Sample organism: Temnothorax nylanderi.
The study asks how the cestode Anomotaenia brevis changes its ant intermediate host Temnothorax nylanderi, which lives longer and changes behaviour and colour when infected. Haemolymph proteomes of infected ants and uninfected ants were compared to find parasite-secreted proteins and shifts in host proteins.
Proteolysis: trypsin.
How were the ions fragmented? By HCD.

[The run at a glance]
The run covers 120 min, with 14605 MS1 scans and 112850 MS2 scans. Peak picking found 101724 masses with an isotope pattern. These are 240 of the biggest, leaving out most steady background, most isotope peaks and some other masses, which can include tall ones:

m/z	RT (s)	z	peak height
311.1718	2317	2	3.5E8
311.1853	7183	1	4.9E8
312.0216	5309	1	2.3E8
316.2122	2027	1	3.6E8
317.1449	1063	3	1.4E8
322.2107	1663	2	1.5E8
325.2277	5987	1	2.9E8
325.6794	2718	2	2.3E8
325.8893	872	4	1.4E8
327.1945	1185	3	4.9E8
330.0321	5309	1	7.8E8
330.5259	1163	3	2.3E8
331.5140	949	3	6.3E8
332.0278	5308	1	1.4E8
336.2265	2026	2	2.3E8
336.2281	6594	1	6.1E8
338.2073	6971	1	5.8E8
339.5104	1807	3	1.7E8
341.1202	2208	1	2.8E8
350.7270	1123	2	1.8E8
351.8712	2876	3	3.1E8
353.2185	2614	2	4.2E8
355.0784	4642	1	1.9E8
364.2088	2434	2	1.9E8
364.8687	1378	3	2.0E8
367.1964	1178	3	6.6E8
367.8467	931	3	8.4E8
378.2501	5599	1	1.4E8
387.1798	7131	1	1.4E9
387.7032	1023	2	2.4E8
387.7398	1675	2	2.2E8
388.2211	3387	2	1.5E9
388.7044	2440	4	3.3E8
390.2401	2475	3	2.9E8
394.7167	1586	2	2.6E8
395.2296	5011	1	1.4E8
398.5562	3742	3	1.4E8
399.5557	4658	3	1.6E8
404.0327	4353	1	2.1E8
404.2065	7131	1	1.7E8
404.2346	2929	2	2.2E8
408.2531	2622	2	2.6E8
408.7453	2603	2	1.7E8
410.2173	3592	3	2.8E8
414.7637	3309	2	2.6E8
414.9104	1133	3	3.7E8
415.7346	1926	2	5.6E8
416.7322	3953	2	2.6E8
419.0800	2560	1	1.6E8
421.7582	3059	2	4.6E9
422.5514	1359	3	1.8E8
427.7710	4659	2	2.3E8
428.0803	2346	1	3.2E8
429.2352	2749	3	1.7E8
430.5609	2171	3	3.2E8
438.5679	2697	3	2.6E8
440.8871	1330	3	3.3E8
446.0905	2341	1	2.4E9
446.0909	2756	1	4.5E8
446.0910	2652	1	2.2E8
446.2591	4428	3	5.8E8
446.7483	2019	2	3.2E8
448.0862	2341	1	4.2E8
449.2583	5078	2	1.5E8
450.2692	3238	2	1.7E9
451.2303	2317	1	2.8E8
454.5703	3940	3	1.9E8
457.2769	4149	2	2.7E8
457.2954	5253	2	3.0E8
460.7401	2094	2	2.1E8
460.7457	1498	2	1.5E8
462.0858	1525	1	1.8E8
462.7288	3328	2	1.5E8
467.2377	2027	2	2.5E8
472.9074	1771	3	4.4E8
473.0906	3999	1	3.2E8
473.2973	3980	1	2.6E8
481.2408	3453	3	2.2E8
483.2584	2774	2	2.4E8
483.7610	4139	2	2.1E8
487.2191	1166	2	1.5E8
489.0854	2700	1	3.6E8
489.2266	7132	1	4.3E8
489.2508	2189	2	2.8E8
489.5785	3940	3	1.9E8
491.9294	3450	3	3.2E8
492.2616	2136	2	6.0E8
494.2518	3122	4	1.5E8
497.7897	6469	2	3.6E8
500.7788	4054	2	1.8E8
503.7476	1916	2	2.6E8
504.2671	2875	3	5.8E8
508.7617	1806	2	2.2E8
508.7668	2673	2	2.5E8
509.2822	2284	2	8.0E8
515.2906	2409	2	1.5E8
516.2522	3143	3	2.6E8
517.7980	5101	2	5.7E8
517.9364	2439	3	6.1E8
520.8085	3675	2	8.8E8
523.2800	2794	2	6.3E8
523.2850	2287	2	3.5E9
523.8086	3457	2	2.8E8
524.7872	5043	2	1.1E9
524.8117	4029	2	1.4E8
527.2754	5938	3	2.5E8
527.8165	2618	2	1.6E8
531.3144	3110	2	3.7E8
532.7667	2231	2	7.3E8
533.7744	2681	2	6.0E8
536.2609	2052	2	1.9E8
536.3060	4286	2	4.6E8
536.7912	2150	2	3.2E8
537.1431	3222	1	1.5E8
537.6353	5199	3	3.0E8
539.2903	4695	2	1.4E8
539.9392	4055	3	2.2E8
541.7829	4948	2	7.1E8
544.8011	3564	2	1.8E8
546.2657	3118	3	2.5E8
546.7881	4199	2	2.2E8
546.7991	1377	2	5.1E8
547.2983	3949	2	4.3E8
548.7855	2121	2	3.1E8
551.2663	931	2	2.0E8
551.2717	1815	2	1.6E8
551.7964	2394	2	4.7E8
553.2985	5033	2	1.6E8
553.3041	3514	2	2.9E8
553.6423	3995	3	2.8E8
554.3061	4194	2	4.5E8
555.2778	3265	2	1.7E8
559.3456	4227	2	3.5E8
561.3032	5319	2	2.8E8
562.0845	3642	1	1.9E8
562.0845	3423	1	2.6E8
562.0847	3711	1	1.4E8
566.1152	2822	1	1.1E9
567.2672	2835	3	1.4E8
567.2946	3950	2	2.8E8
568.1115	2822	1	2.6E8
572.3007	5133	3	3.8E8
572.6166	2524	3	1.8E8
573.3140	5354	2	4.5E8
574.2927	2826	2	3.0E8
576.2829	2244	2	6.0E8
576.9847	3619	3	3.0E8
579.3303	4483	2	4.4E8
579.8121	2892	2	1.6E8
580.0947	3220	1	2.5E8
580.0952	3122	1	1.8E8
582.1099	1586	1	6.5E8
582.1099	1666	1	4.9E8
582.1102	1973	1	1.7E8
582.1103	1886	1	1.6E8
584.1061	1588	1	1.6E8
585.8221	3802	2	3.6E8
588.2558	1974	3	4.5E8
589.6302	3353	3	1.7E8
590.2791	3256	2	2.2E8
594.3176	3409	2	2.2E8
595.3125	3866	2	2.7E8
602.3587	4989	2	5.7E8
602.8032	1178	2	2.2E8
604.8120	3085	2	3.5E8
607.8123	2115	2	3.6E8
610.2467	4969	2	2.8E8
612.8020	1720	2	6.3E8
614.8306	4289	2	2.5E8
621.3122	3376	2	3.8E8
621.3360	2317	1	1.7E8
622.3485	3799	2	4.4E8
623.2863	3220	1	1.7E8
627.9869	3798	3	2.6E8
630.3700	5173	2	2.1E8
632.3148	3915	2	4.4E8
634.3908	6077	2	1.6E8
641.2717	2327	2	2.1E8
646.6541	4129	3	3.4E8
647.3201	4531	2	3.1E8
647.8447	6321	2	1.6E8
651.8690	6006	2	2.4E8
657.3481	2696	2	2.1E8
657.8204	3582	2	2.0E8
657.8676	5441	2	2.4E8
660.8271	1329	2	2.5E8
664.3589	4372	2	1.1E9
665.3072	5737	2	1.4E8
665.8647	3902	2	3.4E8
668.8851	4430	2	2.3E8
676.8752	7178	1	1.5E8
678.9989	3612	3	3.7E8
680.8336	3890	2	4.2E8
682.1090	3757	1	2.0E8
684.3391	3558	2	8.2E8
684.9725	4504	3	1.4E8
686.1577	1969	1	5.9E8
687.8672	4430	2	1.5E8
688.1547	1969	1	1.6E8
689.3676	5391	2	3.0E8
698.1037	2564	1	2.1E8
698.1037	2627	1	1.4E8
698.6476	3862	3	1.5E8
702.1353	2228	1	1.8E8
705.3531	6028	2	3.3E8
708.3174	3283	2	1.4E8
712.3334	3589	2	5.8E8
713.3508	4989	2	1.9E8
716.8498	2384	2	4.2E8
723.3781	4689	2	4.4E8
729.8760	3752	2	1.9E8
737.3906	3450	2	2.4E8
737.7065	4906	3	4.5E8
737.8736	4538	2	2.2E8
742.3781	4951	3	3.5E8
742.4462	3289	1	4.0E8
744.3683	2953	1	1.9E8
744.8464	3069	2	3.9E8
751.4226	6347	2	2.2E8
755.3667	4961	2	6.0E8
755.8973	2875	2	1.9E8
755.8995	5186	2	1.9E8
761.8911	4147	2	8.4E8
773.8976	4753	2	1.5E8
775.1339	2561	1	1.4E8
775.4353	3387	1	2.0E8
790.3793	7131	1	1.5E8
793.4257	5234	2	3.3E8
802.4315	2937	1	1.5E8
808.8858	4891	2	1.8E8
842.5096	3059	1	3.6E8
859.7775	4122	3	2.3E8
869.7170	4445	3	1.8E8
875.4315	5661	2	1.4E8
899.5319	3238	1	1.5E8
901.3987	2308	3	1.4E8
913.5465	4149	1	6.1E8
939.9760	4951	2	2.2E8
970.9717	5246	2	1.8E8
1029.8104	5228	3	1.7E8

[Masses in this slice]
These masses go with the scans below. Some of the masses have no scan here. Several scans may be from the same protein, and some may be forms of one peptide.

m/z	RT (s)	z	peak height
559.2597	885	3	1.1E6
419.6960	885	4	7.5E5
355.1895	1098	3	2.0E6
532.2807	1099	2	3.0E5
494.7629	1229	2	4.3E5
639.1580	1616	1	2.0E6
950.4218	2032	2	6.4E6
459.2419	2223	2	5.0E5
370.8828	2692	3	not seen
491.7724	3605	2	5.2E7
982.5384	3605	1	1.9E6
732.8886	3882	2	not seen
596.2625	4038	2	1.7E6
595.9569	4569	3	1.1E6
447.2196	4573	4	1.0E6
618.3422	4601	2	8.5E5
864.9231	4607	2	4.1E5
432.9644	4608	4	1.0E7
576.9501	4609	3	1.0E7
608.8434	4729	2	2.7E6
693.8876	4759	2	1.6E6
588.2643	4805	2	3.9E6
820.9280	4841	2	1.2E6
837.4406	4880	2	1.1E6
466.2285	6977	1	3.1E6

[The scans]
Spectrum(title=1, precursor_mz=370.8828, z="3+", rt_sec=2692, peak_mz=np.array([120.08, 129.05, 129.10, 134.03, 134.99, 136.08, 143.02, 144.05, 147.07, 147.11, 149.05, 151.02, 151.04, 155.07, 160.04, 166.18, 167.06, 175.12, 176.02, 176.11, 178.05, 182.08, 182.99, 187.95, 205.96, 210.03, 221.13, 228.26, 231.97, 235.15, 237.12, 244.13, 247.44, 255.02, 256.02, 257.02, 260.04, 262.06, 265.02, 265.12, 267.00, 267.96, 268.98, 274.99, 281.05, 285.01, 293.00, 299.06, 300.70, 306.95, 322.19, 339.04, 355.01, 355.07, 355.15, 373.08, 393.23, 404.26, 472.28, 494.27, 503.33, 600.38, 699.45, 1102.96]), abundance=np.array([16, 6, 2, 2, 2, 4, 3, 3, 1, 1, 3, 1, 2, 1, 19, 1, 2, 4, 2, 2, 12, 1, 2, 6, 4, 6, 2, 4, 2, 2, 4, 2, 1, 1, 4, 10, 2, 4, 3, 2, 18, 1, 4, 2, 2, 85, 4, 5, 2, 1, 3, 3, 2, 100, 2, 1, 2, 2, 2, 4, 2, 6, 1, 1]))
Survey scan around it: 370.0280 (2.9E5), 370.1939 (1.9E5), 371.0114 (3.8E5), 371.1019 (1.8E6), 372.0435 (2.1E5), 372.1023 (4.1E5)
Assignment: FTYVPVTRK
Match confidence: 75%
From: Lysosomal aspartic protease (LOC112458423, A0A6J1Q8X9, Temnothorax curvispinosus), if the peptide is right
Peaks accounted for:
120.08: immonium F
129.10: y1-H2O
136.08: immonium Y
147.11: y1
221.13: a2
300.70: y5 2+
404.26: y3
503.33: y4
600.38: y5
699.45: y6

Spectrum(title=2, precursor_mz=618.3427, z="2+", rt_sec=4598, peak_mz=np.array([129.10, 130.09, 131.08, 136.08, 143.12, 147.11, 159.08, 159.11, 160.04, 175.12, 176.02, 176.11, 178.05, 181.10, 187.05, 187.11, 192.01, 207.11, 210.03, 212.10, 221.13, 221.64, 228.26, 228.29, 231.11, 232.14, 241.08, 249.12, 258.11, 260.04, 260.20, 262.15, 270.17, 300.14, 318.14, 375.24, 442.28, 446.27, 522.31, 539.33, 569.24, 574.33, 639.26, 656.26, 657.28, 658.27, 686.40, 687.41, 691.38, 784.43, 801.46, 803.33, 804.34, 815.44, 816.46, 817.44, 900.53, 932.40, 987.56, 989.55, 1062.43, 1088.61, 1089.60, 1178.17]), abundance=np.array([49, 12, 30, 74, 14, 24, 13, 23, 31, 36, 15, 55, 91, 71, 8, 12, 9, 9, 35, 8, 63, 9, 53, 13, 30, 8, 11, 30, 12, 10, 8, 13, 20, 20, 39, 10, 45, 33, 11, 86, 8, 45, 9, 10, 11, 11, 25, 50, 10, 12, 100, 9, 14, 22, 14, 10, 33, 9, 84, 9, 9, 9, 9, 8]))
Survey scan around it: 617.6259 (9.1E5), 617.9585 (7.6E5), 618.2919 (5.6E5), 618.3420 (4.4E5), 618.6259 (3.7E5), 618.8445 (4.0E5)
Assignment: FTSVNLQALSR
Match confidence: 99%
From: Glucose dehydrogenase [FAD, quinone]-like (LOC112464438, A0A6J1R302, Temnothorax curvispinosus)
Peaks accounted for:
175.12: y1
221.13: a2
231.11: b2-H2O
249.12: b2
262.15: y2
318.14: b3-H2O
375.24: y3
446.27: y4
574.33: y5
687.41: y6
784.43: y7-NH3
801.46: y7
900.53: y8
987.56: y9
1088.61: y10

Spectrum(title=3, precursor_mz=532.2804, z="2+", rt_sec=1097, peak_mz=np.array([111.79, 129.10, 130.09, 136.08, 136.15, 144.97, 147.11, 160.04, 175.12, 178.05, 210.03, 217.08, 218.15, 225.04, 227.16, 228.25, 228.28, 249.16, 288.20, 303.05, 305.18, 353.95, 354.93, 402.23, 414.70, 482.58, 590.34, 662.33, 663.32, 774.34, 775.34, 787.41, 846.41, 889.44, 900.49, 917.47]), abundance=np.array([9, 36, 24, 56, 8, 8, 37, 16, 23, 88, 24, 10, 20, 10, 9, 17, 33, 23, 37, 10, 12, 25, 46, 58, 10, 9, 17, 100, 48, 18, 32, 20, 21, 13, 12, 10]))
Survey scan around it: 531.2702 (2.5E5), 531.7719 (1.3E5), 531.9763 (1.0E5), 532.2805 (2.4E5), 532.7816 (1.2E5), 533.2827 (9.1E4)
Assignment: YLNRDPSAK
Match confidence: 99%
From: Lysosomal aspartic protease (LOC112458423, A0A6J1Q8X9, Temnothorax curvispinosus)
Peaks accounted for:
129.10: y1-H2O
130.09: y1-NH3
136.08: immonium Y
147.11: y1
218.15: y2
249.16: a2
305.18: y3
402.23: y4
414.70: b7-H2O 2+
662.33: b5
787.41: y7
846.41: b7
900.49: y8

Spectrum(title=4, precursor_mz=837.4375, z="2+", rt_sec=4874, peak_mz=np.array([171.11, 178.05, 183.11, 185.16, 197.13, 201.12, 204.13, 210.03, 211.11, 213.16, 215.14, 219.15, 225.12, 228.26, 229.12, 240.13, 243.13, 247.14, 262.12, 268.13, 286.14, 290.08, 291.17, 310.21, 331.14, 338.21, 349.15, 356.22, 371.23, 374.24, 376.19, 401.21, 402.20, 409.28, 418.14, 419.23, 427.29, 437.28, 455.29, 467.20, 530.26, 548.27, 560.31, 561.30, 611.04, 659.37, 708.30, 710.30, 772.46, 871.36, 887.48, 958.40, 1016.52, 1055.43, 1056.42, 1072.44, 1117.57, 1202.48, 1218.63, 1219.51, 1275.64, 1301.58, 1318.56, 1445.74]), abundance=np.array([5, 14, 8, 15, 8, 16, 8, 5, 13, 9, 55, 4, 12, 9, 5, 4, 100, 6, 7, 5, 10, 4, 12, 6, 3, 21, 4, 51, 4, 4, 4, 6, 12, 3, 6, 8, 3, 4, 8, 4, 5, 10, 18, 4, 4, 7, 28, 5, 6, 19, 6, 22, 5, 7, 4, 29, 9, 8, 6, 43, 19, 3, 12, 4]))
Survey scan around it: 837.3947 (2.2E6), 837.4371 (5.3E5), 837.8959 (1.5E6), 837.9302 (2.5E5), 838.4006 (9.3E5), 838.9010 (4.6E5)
Assignment: EVGLGTTEDLVGENIK
Match confidence: 99%
From: Glucose dehydrogenase [FAD, quinone]-like (LOC112464438, A0A6J1R302, Temnothorax curvispinosus)
Peaks accounted for:
201.12: a2
211.11: b2-H2O
229.12: b2
268.13: b3-H2O
286.14: b3
374.24: y3
560.31: y5
659.37: y6
772.46: y7
887.48: y8
1016.52: y9
1117.57: y10
1218.63: y11
1275.64: y12
1445.74: y14

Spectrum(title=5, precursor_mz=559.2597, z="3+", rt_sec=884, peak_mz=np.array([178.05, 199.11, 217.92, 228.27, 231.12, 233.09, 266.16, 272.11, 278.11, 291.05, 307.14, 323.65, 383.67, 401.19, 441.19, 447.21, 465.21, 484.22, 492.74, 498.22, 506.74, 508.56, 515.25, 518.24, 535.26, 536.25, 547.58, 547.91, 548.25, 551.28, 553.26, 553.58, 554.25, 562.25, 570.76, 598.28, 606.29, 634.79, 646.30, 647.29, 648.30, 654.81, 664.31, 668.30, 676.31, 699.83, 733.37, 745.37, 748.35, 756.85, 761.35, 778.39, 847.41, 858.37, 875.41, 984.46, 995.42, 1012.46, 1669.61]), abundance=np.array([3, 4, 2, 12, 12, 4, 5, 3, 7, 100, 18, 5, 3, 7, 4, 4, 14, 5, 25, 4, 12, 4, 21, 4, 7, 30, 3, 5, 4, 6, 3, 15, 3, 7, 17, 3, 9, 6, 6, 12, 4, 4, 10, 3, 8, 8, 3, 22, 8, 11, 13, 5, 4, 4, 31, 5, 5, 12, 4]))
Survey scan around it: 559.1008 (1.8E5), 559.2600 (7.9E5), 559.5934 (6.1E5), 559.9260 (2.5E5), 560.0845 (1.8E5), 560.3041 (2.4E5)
Assignment: YNTRPENHQAGTC[Carbamidomethyl]K
Match confidence: 99%
From: Glucose dehydrogenase [FAD, quinone]-like (LOC112464438, A0A6J1R302, Temnothorax curvispinosus)
Peaks accounted for:
278.11: b2
307.14: y2
323.65: y6-H2O 2+
401.19: y7 2+
447.21: y4-H2O
465.21: y4
498.22: b8-NH3 2+
506.74: b8 2+
518.24: b4-NH3
535.26: b4
536.25: y5
553.26: prec-H2O 3+
553.58: prec-NH3 3+
562.25: b9-NH3 2+
570.76: b9 2+
606.29: b10 2+
634.79: b11 2+
646.30: y6-H2O
647.29: y6-NH3
664.31: y6
676.31: b12-H2O 2+
699.83: y12 2+
733.37: a6
748.35: y13-NH3 2+
756.85: y13 2+
761.35: b6
847.41: a7
858.37: b7-NH3
875.41: b7
984.46: a8
995.42: b8-NH3
1012.46: b8

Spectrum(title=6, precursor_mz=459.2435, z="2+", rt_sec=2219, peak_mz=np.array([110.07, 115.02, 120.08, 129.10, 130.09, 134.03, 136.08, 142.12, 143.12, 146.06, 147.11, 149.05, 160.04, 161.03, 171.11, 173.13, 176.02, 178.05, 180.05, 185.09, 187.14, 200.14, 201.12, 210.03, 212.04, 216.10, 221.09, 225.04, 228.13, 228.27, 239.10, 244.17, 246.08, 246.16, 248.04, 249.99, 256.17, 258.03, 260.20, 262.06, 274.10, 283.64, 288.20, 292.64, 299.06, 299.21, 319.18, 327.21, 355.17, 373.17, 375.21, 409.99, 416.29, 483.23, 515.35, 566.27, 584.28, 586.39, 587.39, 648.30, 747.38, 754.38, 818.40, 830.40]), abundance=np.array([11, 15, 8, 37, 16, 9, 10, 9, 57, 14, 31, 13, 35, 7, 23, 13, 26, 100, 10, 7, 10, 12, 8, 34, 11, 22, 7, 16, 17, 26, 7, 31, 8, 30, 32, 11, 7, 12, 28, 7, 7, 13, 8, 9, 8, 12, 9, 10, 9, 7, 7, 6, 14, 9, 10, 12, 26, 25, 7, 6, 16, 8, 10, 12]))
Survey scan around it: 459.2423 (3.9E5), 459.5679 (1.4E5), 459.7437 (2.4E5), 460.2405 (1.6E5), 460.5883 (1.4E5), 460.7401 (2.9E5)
Assignment: VADASVMPK
Match confidence: 75%
From: Glucose dehydrogenase [FAD, quinone]-like (LOC112464438, A0A6J1R302, Temnothorax curvispinosus), if the peptide is right
Peaks accounted for:
129.10: y1-H2O
130.09: y1-NH3
143.12: a2
147.11: y1
171.11: b2
244.17: y2
375.21: y3
747.38: y7
818.40: y8

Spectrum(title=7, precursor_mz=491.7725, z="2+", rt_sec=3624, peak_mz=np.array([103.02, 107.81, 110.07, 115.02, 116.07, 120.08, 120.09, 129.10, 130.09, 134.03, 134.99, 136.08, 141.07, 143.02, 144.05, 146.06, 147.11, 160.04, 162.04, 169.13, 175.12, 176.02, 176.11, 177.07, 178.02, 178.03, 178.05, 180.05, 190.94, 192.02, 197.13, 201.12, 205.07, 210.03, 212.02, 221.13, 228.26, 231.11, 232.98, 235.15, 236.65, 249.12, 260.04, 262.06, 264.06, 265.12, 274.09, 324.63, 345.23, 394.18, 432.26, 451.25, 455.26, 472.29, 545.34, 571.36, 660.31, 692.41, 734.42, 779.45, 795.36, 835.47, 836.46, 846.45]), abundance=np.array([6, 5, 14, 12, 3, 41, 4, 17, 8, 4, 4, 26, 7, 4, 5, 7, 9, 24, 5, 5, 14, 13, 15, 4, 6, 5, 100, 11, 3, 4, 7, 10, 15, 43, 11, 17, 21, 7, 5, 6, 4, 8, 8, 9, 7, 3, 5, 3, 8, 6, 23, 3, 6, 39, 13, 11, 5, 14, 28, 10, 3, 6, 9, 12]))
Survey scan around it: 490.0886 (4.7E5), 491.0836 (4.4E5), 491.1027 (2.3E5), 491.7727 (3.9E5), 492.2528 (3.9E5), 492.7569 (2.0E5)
Assignment: FTYVPVTR
Match confidence: 90%
From: Lysosomal aspartic protease (LOC112458423, A0A6J1Q8X9, Temnothorax curvispinosus)
Peaks accounted for:
120.08: immonium F
136.08: immonium Y
175.12: y1
221.13: a2
231.11: b2-H2O
236.65: y4 2+
249.12: b2
394.18: b3-H2O
455.26: y4-NH3
472.29: y4
571.36: y5
734.42: y6
835.47: y7
Probably co-isolated: M[Oxidation]GSFLSVAR [z=2] - b2 205.07, y3 345.23, y4 432.26, y5 545.34, y6 692.41, y7 779.45, y8 836.46

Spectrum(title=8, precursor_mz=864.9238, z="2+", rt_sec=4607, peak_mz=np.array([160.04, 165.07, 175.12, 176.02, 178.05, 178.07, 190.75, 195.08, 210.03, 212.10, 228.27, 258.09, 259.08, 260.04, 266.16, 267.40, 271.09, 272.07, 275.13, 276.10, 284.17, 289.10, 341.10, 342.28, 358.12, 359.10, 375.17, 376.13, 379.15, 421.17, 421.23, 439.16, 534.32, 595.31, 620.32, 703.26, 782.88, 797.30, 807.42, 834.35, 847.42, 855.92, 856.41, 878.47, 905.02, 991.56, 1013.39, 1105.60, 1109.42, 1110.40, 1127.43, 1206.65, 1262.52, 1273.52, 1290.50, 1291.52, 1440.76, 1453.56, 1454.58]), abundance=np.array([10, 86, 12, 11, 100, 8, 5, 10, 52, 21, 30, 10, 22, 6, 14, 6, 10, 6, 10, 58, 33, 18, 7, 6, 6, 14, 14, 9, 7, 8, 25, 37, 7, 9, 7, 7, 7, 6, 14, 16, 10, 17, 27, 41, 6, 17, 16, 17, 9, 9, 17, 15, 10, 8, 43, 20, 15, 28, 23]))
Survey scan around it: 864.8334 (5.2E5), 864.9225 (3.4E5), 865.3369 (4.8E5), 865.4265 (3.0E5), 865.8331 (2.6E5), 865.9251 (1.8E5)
Assignment: QC[Carbamidomethyl]SFTNIAC[Carbamidomethyl]LLHHK
Match confidence: 99%
From: Lysosomal aspartic protease (LOC112458423, A0A6J1Q8X9, Temnothorax curvispinosus)
Peaks accounted for:
266.16: y2-H2O
271.09: b2-H2O
272.07: b2-NH3
284.17: y2
289.10: b2
358.12: b3-H2O
359.10: b3-NH3
376.13: b3
421.23: y3
534.32: y4
595.31: y10-NH3 2+
807.42: y6
834.35: b7-NH3
855.92: prec-H2O 2+
856.41: prec-NH3 2+
878.47: y7
991.56: y8
1105.60: y9
1206.65: y10
1440.76: y12

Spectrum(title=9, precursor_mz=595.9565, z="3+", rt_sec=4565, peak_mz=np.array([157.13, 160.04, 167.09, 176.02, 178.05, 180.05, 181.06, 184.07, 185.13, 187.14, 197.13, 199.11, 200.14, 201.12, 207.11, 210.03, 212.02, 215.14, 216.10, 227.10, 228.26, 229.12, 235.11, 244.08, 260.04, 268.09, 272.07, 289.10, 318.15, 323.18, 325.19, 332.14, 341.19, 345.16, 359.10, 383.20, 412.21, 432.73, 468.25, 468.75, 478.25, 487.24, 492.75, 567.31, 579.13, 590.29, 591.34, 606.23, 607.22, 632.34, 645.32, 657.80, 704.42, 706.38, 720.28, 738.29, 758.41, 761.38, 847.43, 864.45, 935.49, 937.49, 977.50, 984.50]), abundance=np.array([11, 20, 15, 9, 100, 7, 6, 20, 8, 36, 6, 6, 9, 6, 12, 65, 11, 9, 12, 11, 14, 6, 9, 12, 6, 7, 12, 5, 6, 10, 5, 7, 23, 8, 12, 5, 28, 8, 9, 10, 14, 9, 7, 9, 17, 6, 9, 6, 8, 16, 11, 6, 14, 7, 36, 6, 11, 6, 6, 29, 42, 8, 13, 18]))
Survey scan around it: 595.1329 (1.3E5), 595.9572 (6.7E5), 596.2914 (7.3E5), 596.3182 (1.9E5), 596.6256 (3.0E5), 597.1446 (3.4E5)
Against scan 8, this peptide measures about 57.01 Da heavier. The peaks in common include that scan's b2. Moved by the same mass: scan 8's y2 to 341.19, y3 to 478.25, y4 to 591.34, y6 to 864.45, y7 to 935.49.
Assignment: QC[Carbamidomethyl]SFTNIAC[Carbamidomethyl]LLHH[Carbamidomethyl]K
Match confidence: 70%
From: Lysosomal aspartic protease (LOC112458423, A0A6J1Q8X9, Temnothorax curvispinosus), if the peptide is right
Peaks accounted for:
272.07: b2-NH3
289.10: b2
323.18: y2-H2O
341.19: y2
345.16: int IAC[Carbamidomethyl]
359.10: b3-NH3
432.73: y6 2+
468.25: y7 2+
468.75: y7 2+ M+1
478.25: y3
591.34: y4
606.23: b5-H2O
607.22: b5-NH3
632.34: y10 2+
704.42: y5
720.28: b6-H2O
738.29: b6
847.43: y6-NH3
864.45: y6
935.49: y7

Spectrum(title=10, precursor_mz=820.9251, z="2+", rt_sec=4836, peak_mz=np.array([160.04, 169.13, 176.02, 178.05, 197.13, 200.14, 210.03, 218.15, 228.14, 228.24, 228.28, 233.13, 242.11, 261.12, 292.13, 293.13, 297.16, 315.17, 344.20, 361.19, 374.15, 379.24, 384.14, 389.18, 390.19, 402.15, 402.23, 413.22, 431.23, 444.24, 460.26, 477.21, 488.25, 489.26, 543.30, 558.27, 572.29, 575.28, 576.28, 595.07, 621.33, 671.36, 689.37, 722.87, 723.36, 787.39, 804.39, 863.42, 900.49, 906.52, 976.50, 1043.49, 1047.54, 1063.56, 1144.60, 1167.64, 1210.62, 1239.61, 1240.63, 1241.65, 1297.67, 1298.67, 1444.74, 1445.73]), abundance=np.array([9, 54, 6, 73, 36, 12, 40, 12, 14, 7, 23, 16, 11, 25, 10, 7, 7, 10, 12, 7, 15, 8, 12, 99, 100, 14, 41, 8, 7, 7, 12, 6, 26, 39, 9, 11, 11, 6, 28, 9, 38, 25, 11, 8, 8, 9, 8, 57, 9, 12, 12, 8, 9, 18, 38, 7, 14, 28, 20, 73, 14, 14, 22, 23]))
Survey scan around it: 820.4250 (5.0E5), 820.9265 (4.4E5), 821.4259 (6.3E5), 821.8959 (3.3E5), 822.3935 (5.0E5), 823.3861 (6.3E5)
Relative to scan 3, the neutral mass is about 577.29 Da heavier. Recurring here: that scan's y2, y4 and y8. Moved by the same mass: scan 3's b5 to 1239.61 (b10 here).
Assignment: PVFSFYLNRDPSAK
Match confidence: 99%
From: Lysosomal aspartic protease (LOC112458423, A0A6J1Q8X9, Temnothorax curvispinosus)
Peaks accounted for:
169.13: a2
197.13: b2
200.14: y2-H2O
218.15: y2
344.20: b3
402.23: y4
413.22: b4-H2O
431.23: b4
722.87: y12 2+
723.36: b6-H2O
900.49: y8
1063.56: y9
1210.62: y10
1239.61: b10
1297.67: y11
1298.67: y11 M+1

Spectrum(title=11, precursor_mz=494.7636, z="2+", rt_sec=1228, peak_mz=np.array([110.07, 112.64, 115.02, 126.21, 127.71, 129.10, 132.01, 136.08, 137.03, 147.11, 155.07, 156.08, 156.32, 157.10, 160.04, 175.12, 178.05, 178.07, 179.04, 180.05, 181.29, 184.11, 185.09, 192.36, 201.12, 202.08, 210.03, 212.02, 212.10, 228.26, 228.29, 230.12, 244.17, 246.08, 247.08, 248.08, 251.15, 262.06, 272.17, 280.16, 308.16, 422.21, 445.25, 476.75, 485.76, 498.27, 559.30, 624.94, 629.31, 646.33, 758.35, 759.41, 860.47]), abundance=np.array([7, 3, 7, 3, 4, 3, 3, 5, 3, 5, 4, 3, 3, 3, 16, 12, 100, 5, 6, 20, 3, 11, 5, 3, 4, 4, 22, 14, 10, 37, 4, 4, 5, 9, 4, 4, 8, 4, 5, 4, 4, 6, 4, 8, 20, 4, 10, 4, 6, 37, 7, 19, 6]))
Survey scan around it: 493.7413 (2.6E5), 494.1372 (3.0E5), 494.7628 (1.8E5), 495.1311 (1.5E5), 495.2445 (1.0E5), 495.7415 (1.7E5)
Assignment: QTISNNGVR
Match confidence: 99%
From: Glucose dehydrogenase [FAD, quinone]-like (LOC112464438, A0A6J1R302, Temnothorax curvispinosus)
Peaks accounted for:
175.12: y1
212.10: b2-H2O
230.12: b2
445.25: y4
485.76: prec-H2O 2+
559.30: y5
646.33: y6
759.41: y7
860.47: y8

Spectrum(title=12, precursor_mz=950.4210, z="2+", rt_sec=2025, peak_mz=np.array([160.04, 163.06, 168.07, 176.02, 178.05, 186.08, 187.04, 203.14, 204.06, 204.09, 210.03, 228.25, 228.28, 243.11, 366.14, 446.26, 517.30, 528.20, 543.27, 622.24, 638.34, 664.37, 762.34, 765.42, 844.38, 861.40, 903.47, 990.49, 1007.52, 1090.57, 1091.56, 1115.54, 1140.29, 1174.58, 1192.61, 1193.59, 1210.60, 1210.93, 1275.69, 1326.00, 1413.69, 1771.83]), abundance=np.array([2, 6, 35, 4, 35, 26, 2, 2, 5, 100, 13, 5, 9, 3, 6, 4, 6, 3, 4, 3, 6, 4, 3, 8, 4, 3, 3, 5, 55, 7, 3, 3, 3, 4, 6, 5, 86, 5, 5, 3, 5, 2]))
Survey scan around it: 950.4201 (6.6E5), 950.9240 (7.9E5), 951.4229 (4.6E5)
Assignment: N[Glycan:HexNAc2Hex3]QTFAEAVK
Match confidence: 90%
From: Lysosomal aspartic protease (LOC112458423, A0A6J1Q8X9, Temnothorax curvispinosus)
Peaks accounted for:
168.07: HexNAc-2H2O
186.08: HexNAc-H2O
204.09: HexNAc
243.11: b2
366.14: HexHexNAc
446.26: y4
517.30: y5
528.20: Hex2HexNAc
664.37: y6
762.34: b7
765.42: y7
844.38: b8-NH3
861.40: b8
1007.52: Y0
1210.60: Y1
1413.69: Y2

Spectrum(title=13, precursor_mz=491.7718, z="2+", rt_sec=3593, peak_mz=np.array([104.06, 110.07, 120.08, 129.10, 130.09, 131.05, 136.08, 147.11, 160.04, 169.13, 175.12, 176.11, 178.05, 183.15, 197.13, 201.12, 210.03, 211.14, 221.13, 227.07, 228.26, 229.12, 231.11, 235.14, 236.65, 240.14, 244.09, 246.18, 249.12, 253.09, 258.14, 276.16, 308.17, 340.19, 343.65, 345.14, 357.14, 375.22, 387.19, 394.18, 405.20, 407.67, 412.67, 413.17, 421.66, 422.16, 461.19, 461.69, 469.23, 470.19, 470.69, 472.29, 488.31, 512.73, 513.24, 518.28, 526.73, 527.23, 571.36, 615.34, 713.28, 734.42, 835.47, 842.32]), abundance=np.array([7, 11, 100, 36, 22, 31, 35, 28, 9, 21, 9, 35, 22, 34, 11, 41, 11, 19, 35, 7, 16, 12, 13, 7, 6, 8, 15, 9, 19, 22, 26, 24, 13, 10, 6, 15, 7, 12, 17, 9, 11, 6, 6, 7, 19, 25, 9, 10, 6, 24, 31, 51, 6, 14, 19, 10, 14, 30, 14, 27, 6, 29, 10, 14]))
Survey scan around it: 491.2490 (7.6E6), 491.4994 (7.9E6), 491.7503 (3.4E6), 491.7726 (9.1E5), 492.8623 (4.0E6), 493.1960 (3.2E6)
The same precursor as scan 7. The peaks in common include that scan's b2, y1, y4, y4 2+, y5, y6 and y7.
Assignment: FTYVPVTR
Match confidence: 85%
From: Lysosomal aspartic protease (LOC112458423, A0A6J1Q8X9, Temnothorax curvispinosus)
Peaks accounted for:
120.08: immonium F
136.08: immonium Y
175.12: y1
221.13: a2
231.11: b2-H2O
236.65: y4 2+
249.12: b2
394.18: b3-H2O
472.29: y4
571.36: y5
734.42: y6
835.47: y7

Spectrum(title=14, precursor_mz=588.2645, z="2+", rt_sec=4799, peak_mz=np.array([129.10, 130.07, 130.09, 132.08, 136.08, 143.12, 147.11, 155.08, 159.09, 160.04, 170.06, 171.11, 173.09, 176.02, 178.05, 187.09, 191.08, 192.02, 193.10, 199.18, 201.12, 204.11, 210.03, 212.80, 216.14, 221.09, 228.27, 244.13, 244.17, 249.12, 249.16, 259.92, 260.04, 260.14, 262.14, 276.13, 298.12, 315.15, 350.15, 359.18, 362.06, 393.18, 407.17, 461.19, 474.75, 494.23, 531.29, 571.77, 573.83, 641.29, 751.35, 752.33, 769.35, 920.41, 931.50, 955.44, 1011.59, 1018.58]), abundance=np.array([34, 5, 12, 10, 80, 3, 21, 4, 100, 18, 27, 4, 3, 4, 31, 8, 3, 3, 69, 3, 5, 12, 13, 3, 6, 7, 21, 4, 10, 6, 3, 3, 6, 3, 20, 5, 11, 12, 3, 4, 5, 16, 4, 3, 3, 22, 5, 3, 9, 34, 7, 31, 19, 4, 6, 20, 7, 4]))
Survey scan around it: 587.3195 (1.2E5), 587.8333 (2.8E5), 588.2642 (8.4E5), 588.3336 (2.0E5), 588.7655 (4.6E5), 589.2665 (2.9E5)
Assignment: GYWQFTMDK
Match confidence: 99%
From: Lysosomal aspartic protease (LOC112458423, A0A6J1Q8X9, Temnothorax curvispinosus)
Peaks accounted for:
129.10: y1-H2O
130.09: y1-NH3
136.08: immonium Y
147.11: y1
159.09: immonium W
193.10: a2
221.09: b2
244.13: y2-H2O
249.12: int FT
262.14: y2
276.13: int QF
315.15: int WQ
350.15: int YW
393.18: y3
407.17: b3
494.23: y4
641.29: y5
751.35: y6-H2O
752.33: y6-NH3
769.35: y6
955.44: y7

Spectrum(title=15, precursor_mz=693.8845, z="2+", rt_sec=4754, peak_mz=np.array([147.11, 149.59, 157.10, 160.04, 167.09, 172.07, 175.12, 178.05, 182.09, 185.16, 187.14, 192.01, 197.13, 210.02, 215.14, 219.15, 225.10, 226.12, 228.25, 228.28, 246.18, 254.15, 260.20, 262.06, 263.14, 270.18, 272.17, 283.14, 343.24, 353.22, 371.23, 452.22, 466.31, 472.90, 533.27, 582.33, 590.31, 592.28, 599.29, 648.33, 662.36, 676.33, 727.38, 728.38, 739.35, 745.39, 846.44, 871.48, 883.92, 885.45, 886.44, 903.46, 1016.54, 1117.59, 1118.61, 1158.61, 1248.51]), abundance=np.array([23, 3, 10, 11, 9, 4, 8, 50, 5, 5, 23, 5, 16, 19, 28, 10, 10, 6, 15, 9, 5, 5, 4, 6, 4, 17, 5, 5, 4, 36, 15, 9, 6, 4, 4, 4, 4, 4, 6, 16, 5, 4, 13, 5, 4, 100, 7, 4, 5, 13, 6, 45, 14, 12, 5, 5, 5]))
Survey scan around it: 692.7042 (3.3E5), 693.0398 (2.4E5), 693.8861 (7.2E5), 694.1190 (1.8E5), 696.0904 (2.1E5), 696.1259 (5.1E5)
Assignment: GVITIGTPPQEFK
Match confidence: 99%
From: Lysosomal aspartic protease (LOC112458423, A0A6J1Q8X9, Temnothorax curvispinosus)
Peaks accounted for:
147.11: y1
157.10: b2
187.14: int IT-CO
197.13: int IT-H2O
215.14: int IT
226.12: int PQ
270.18: b3
343.24: a4
353.22: b4-H2O
371.23: b4
452.22: int PPQE
466.31: b5-H2O
533.27: y4-H2O
599.29: int PPQEF
648.33: y5
727.38: y6-H2O
745.39: y6
846.44: y7
885.45: y8-H2O
886.44: y8-NH3
903.46: y8
1016.54: y9
1117.59: y10

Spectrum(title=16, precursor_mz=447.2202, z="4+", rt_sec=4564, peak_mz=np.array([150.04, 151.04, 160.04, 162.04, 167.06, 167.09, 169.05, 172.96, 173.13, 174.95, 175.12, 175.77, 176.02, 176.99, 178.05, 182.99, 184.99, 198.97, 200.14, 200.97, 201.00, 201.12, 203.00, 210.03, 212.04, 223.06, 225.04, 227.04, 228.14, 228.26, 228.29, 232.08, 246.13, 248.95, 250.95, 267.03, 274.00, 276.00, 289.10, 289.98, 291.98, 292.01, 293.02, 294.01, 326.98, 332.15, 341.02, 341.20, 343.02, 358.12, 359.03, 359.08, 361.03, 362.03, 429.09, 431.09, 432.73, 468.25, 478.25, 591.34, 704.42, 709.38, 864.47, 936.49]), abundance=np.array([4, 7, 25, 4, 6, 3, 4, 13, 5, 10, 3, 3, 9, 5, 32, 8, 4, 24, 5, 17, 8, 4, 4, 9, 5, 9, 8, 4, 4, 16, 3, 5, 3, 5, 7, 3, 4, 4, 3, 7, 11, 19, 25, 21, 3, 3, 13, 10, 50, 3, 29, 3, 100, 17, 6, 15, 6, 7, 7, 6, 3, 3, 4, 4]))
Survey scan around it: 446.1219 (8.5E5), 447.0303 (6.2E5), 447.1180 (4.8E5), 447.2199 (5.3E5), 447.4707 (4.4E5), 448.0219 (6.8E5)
Assignment: QC[Carbamidomethyl]SFTNIAC[Carbamidomethyl]LLHH[Carbamidomethyl]K
Match confidence: 40%
From: Lysosomal aspartic protease (LOC112458423, A0A6J1Q8X9, Temnothorax curvispinosus), if the peptide is right
Peaks accounted for:
289.10: b2
341.20: y2
358.12: b3-H2O
432.73: y6 2+
468.25: y7 2+
478.25: y3
591.34: y4
704.42: y5
864.47: y6

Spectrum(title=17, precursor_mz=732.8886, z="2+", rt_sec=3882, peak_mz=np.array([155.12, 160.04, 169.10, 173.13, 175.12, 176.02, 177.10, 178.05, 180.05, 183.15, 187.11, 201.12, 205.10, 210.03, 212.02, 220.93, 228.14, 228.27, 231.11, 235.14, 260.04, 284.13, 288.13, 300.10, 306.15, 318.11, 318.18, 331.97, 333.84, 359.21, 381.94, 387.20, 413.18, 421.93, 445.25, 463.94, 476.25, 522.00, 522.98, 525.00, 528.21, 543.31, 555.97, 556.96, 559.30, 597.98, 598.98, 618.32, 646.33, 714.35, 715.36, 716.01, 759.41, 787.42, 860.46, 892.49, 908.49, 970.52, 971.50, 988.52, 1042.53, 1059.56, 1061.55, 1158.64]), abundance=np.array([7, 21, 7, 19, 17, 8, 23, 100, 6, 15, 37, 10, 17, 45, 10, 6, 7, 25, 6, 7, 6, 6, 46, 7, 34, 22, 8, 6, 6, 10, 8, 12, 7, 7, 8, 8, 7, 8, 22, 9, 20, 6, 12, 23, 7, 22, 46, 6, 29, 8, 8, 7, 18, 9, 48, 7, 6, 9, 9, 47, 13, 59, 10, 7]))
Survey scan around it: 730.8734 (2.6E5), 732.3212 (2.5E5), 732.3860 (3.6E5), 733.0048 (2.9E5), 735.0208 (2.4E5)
Assignment: GFTVAQTISNNGVR as its M+1 isotope
Match confidence: 99%
From: Glucose dehydrogenase [FAD, quinone]-like (LOC112464438, A0A6J1R302, Temnothorax curvispinosus)
Peaks accounted for:
175.12: y1
177.10: a2
205.10: b2
288.13: b3-H2O
306.15: b3
387.20: b4-H2O
445.25: y4
476.25: b5
559.30: y5
646.33: y6
759.41: y7
860.46: y8
971.50: y9-NH3
988.52: y9
1042.53: y10-NH3
1059.56: y10

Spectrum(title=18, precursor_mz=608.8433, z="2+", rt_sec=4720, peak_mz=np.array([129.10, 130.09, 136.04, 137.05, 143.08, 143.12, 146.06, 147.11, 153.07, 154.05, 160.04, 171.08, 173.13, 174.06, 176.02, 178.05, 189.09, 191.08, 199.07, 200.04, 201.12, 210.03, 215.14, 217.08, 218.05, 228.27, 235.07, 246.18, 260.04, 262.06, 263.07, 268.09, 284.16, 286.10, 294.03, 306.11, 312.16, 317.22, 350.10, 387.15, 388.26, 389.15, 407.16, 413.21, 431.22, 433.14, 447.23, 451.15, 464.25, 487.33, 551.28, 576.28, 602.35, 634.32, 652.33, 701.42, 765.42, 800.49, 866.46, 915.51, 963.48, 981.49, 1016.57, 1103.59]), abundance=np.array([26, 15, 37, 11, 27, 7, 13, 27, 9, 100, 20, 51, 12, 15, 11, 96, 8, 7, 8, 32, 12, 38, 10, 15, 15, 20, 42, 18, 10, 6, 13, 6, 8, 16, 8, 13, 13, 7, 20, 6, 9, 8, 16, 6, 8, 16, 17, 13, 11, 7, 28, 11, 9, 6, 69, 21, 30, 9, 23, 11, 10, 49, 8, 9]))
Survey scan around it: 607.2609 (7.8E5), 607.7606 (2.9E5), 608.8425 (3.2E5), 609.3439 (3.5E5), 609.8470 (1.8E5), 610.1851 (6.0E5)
Assignment: LSTDVVDVAGLK
Match confidence: 90%
From: Lysosomal aspartic protease (LOC112458423, A0A6J1Q8X9, Temnothorax curvispinosus)
Peaks accounted for:
129.10: y1-H2O
130.09: y1-NH3
147.11: y1
173.13: a2
201.12: b2
284.16: b3-H2O
317.22: y3
388.26: y4
487.33: y5
602.35: y6
701.42: y7
800.49: y8
915.51: y9
1016.57: y10
1103.59: y11

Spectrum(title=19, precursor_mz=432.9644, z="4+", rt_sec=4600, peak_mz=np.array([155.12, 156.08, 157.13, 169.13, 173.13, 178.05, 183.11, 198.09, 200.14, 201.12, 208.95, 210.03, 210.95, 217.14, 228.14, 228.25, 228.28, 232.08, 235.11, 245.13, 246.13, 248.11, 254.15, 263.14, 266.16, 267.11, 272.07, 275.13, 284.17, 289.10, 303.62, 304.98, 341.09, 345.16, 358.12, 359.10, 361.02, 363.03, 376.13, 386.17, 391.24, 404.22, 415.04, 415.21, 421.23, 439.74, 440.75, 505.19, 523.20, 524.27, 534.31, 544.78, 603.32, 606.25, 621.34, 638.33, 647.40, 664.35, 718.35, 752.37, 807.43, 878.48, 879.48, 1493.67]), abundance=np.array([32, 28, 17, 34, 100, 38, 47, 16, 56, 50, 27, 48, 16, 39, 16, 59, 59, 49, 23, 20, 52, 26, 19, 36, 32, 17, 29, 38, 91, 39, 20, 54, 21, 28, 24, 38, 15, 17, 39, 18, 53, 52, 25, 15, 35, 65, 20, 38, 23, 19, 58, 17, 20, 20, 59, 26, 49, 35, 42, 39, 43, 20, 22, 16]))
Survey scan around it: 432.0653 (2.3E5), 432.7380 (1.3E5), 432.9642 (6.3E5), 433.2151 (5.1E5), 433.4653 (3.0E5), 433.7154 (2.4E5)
The same neutral mass as scan 8, in a different charge state and at about the same time. The peaks in common include scan 8's b2, b3, y2, y3, y4, y6 and y7.
Assignment: QC[Carbamidomethyl]SFTNIAC[Carbamidomethyl]LLHHK
Match confidence: 99%
From: Lysosomal aspartic protease (LOC112458423, A0A6J1Q8X9, Temnothorax curvispinosus)
Peaks accounted for:
266.16: y2-H2O
272.07: b2-NH3
284.17: y2
289.10: b2
345.16: int IAC[Carbamidomethyl]
358.12: b3-H2O
359.10: b3-NH3
376.13: b3
404.22: y6 2+
421.23: y3
439.74: y7 2+
505.19: b4-H2O
523.20: b4
534.31: y4
544.78: y9-NH3 2+
606.25: b5-H2O
647.40: y5
807.43: y6
878.48: y7
879.48: y7 M+1

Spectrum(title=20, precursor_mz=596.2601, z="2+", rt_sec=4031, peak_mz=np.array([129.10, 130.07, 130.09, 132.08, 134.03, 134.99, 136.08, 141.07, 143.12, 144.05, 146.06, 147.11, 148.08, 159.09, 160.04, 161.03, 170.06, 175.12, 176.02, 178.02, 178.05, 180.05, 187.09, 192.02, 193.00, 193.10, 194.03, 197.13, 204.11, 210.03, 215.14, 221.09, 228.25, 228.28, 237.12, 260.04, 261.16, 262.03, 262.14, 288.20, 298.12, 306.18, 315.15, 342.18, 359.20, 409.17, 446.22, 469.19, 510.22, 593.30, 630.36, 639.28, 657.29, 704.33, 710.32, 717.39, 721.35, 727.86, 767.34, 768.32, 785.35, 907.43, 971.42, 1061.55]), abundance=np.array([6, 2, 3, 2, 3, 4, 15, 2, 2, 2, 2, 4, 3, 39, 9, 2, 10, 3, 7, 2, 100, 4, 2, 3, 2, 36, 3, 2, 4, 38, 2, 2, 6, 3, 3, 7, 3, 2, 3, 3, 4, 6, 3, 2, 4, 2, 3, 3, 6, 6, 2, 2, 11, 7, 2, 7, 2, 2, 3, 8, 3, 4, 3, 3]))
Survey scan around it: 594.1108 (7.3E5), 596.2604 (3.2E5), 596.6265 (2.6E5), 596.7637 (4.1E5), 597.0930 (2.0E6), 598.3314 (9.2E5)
Relative to scan 14, this peptide measures about 15.99 Da heavier. Recurring here: scan 14's b2, y1 and y2. Moved by the same mass: scan 14's y3 to 409.17, y4 to 510.22, y5 to 657.29, y6 to 785.35, y7 to 971.42.
Assignment: GYWQFTM[Oxidation]DK
Match confidence: 99%
From: Lysosomal aspartic protease (LOC112458423, A0A6J1Q8X9, Temnothorax curvispinosus)
Peaks accounted for:
129.10: y1-H2O
130.09: y1-NH3
136.08: immonium Y
147.11: y1
159.09: immonium W
193.10: a2
221.09: b2
262.14: y2
409.17: y3
446.22: y4-CH4SO
510.22: y4
593.30: y5-CH4SO
639.28: y5-H2O
657.29: y5
721.35: y6-CH4SO
767.34: y6-H2O
768.32: y6-NH3
785.35: y6
907.43: y7-CH4SO
971.42: y7

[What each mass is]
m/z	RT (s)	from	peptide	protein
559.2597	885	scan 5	YNTRPENHQAGTC[Carbamidomethyl]K	Glucose dehydrogenase [FAD, quinone]-like (A0A6J1R302)
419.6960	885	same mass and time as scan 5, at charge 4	YNTRPENHQAGTC[Carbamidomethyl]K	Glucose dehydrogenase [FAD, quinone]-like (A0A6J1R302)
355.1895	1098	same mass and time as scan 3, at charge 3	YLNRDPSAK	Lysosomal aspartic protease (A0A6J1Q8X9)
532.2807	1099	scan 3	YLNRDPSAK	Lysosomal aspartic protease (A0A6J1Q8X9)
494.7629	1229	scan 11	QTISNNGVR	Glucose dehydrogenase [FAD, quinone]-like (A0A6J1R302)
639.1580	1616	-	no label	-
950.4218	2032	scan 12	N[Glycan:HexNAc2Hex3]QTFAEAVK	Lysosomal aspartic protease (A0A6J1Q8X9)
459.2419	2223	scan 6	VADASVMPK (uncertain)	Glucose dehydrogenase [FAD, quinone]-like (A0A6J1R302), if the peptide is right
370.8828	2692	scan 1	FTYVPVTRK (uncertain)	Lysosomal aspartic protease (A0A6J1Q8X9), if the peptide is right
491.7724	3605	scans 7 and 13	FTYVPVTR	Lysosomal aspartic protease (A0A6J1Q8X9)
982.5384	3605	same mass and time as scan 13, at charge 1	FTYVPVTR	Lysosomal aspartic protease (A0A6J1Q8X9)
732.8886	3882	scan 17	GFTVAQTISNNGVR as its M+1 isotope	Glucose dehydrogenase [FAD, quinone]-like (A0A6J1R302)
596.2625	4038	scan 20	GYWQFTM[Oxidation]DK	Lysosomal aspartic protease (A0A6J1Q8X9)
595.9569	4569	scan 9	QC[Carbamidomethyl]SFTNIAC[Carbamidomethyl]LLHH[Carbamidomethyl]K (uncertain)	Lysosomal aspartic protease (A0A6J1Q8X9), if the peptide is right
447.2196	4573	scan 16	QC[Carbamidomethyl]SFTNIAC[Carbamidomethyl]LLHH[Carbamidomethyl]K (only a guess)	Lysosomal aspartic protease (A0A6J1Q8X9), if the peptide is right
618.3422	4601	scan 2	FTSVNLQALSR	Glucose dehydrogenase [FAD, quinone]-like (A0A6J1R302)
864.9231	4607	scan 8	QC[Carbamidomethyl]SFTNIAC[Carbamidomethyl]LLHHK	Lysosomal aspartic protease (A0A6J1Q8X9)
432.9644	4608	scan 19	QC[Carbamidomethyl]SFTNIAC[Carbamidomethyl]LLHHK	Lysosomal aspartic protease (A0A6J1Q8X9)
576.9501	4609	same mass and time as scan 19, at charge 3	QC[Carbamidomethyl]SFTNIAC[Carbamidomethyl]LLHHK	Lysosomal aspartic protease (A0A6J1Q8X9)
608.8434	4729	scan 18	LSTDVVDVAGLK	Lysosomal aspartic protease (A0A6J1Q8X9)
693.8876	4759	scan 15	GVITIGTPPQEFK	Lysosomal aspartic protease (A0A6J1Q8X9)
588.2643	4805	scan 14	GYWQFTMDK	Lysosomal aspartic protease (A0A6J1Q8X9)
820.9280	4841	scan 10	PVFSFYLNRDPSAK	Lysosomal aspartic protease (A0A6J1Q8X9)
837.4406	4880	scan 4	EVGLGTTEDLVGENIK	Glucose dehydrogenase [FAD, quinone]-like (A0A6J1R302)
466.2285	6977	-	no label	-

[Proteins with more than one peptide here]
- Scans 2, 4, 5, 11 and 17: 5 peptides of Glucose dehydrogenase [FAD, quinone]-like (LOC112464438, A0A6J1R302, Temnothorax curvispinosus). These scans cover residues 284-313, 505-515 and 594-607 of its 674 residues. Scan 6 may belong here too.
- Scans 3, 7, 8, 10, 12, 13, 14, 15, 18, 19 and 20: 8 peptides of Lysosomal aspartic protease (LOC112458423, A0A6J1Q8X9, Temnothorax curvispinosus). These scans cover residues 67-79, 95-108, 137-148, 151-159, 202-215, 234-241 and 243-251 of its 381 residues. Scans 1, 9 and 16 may belong here too.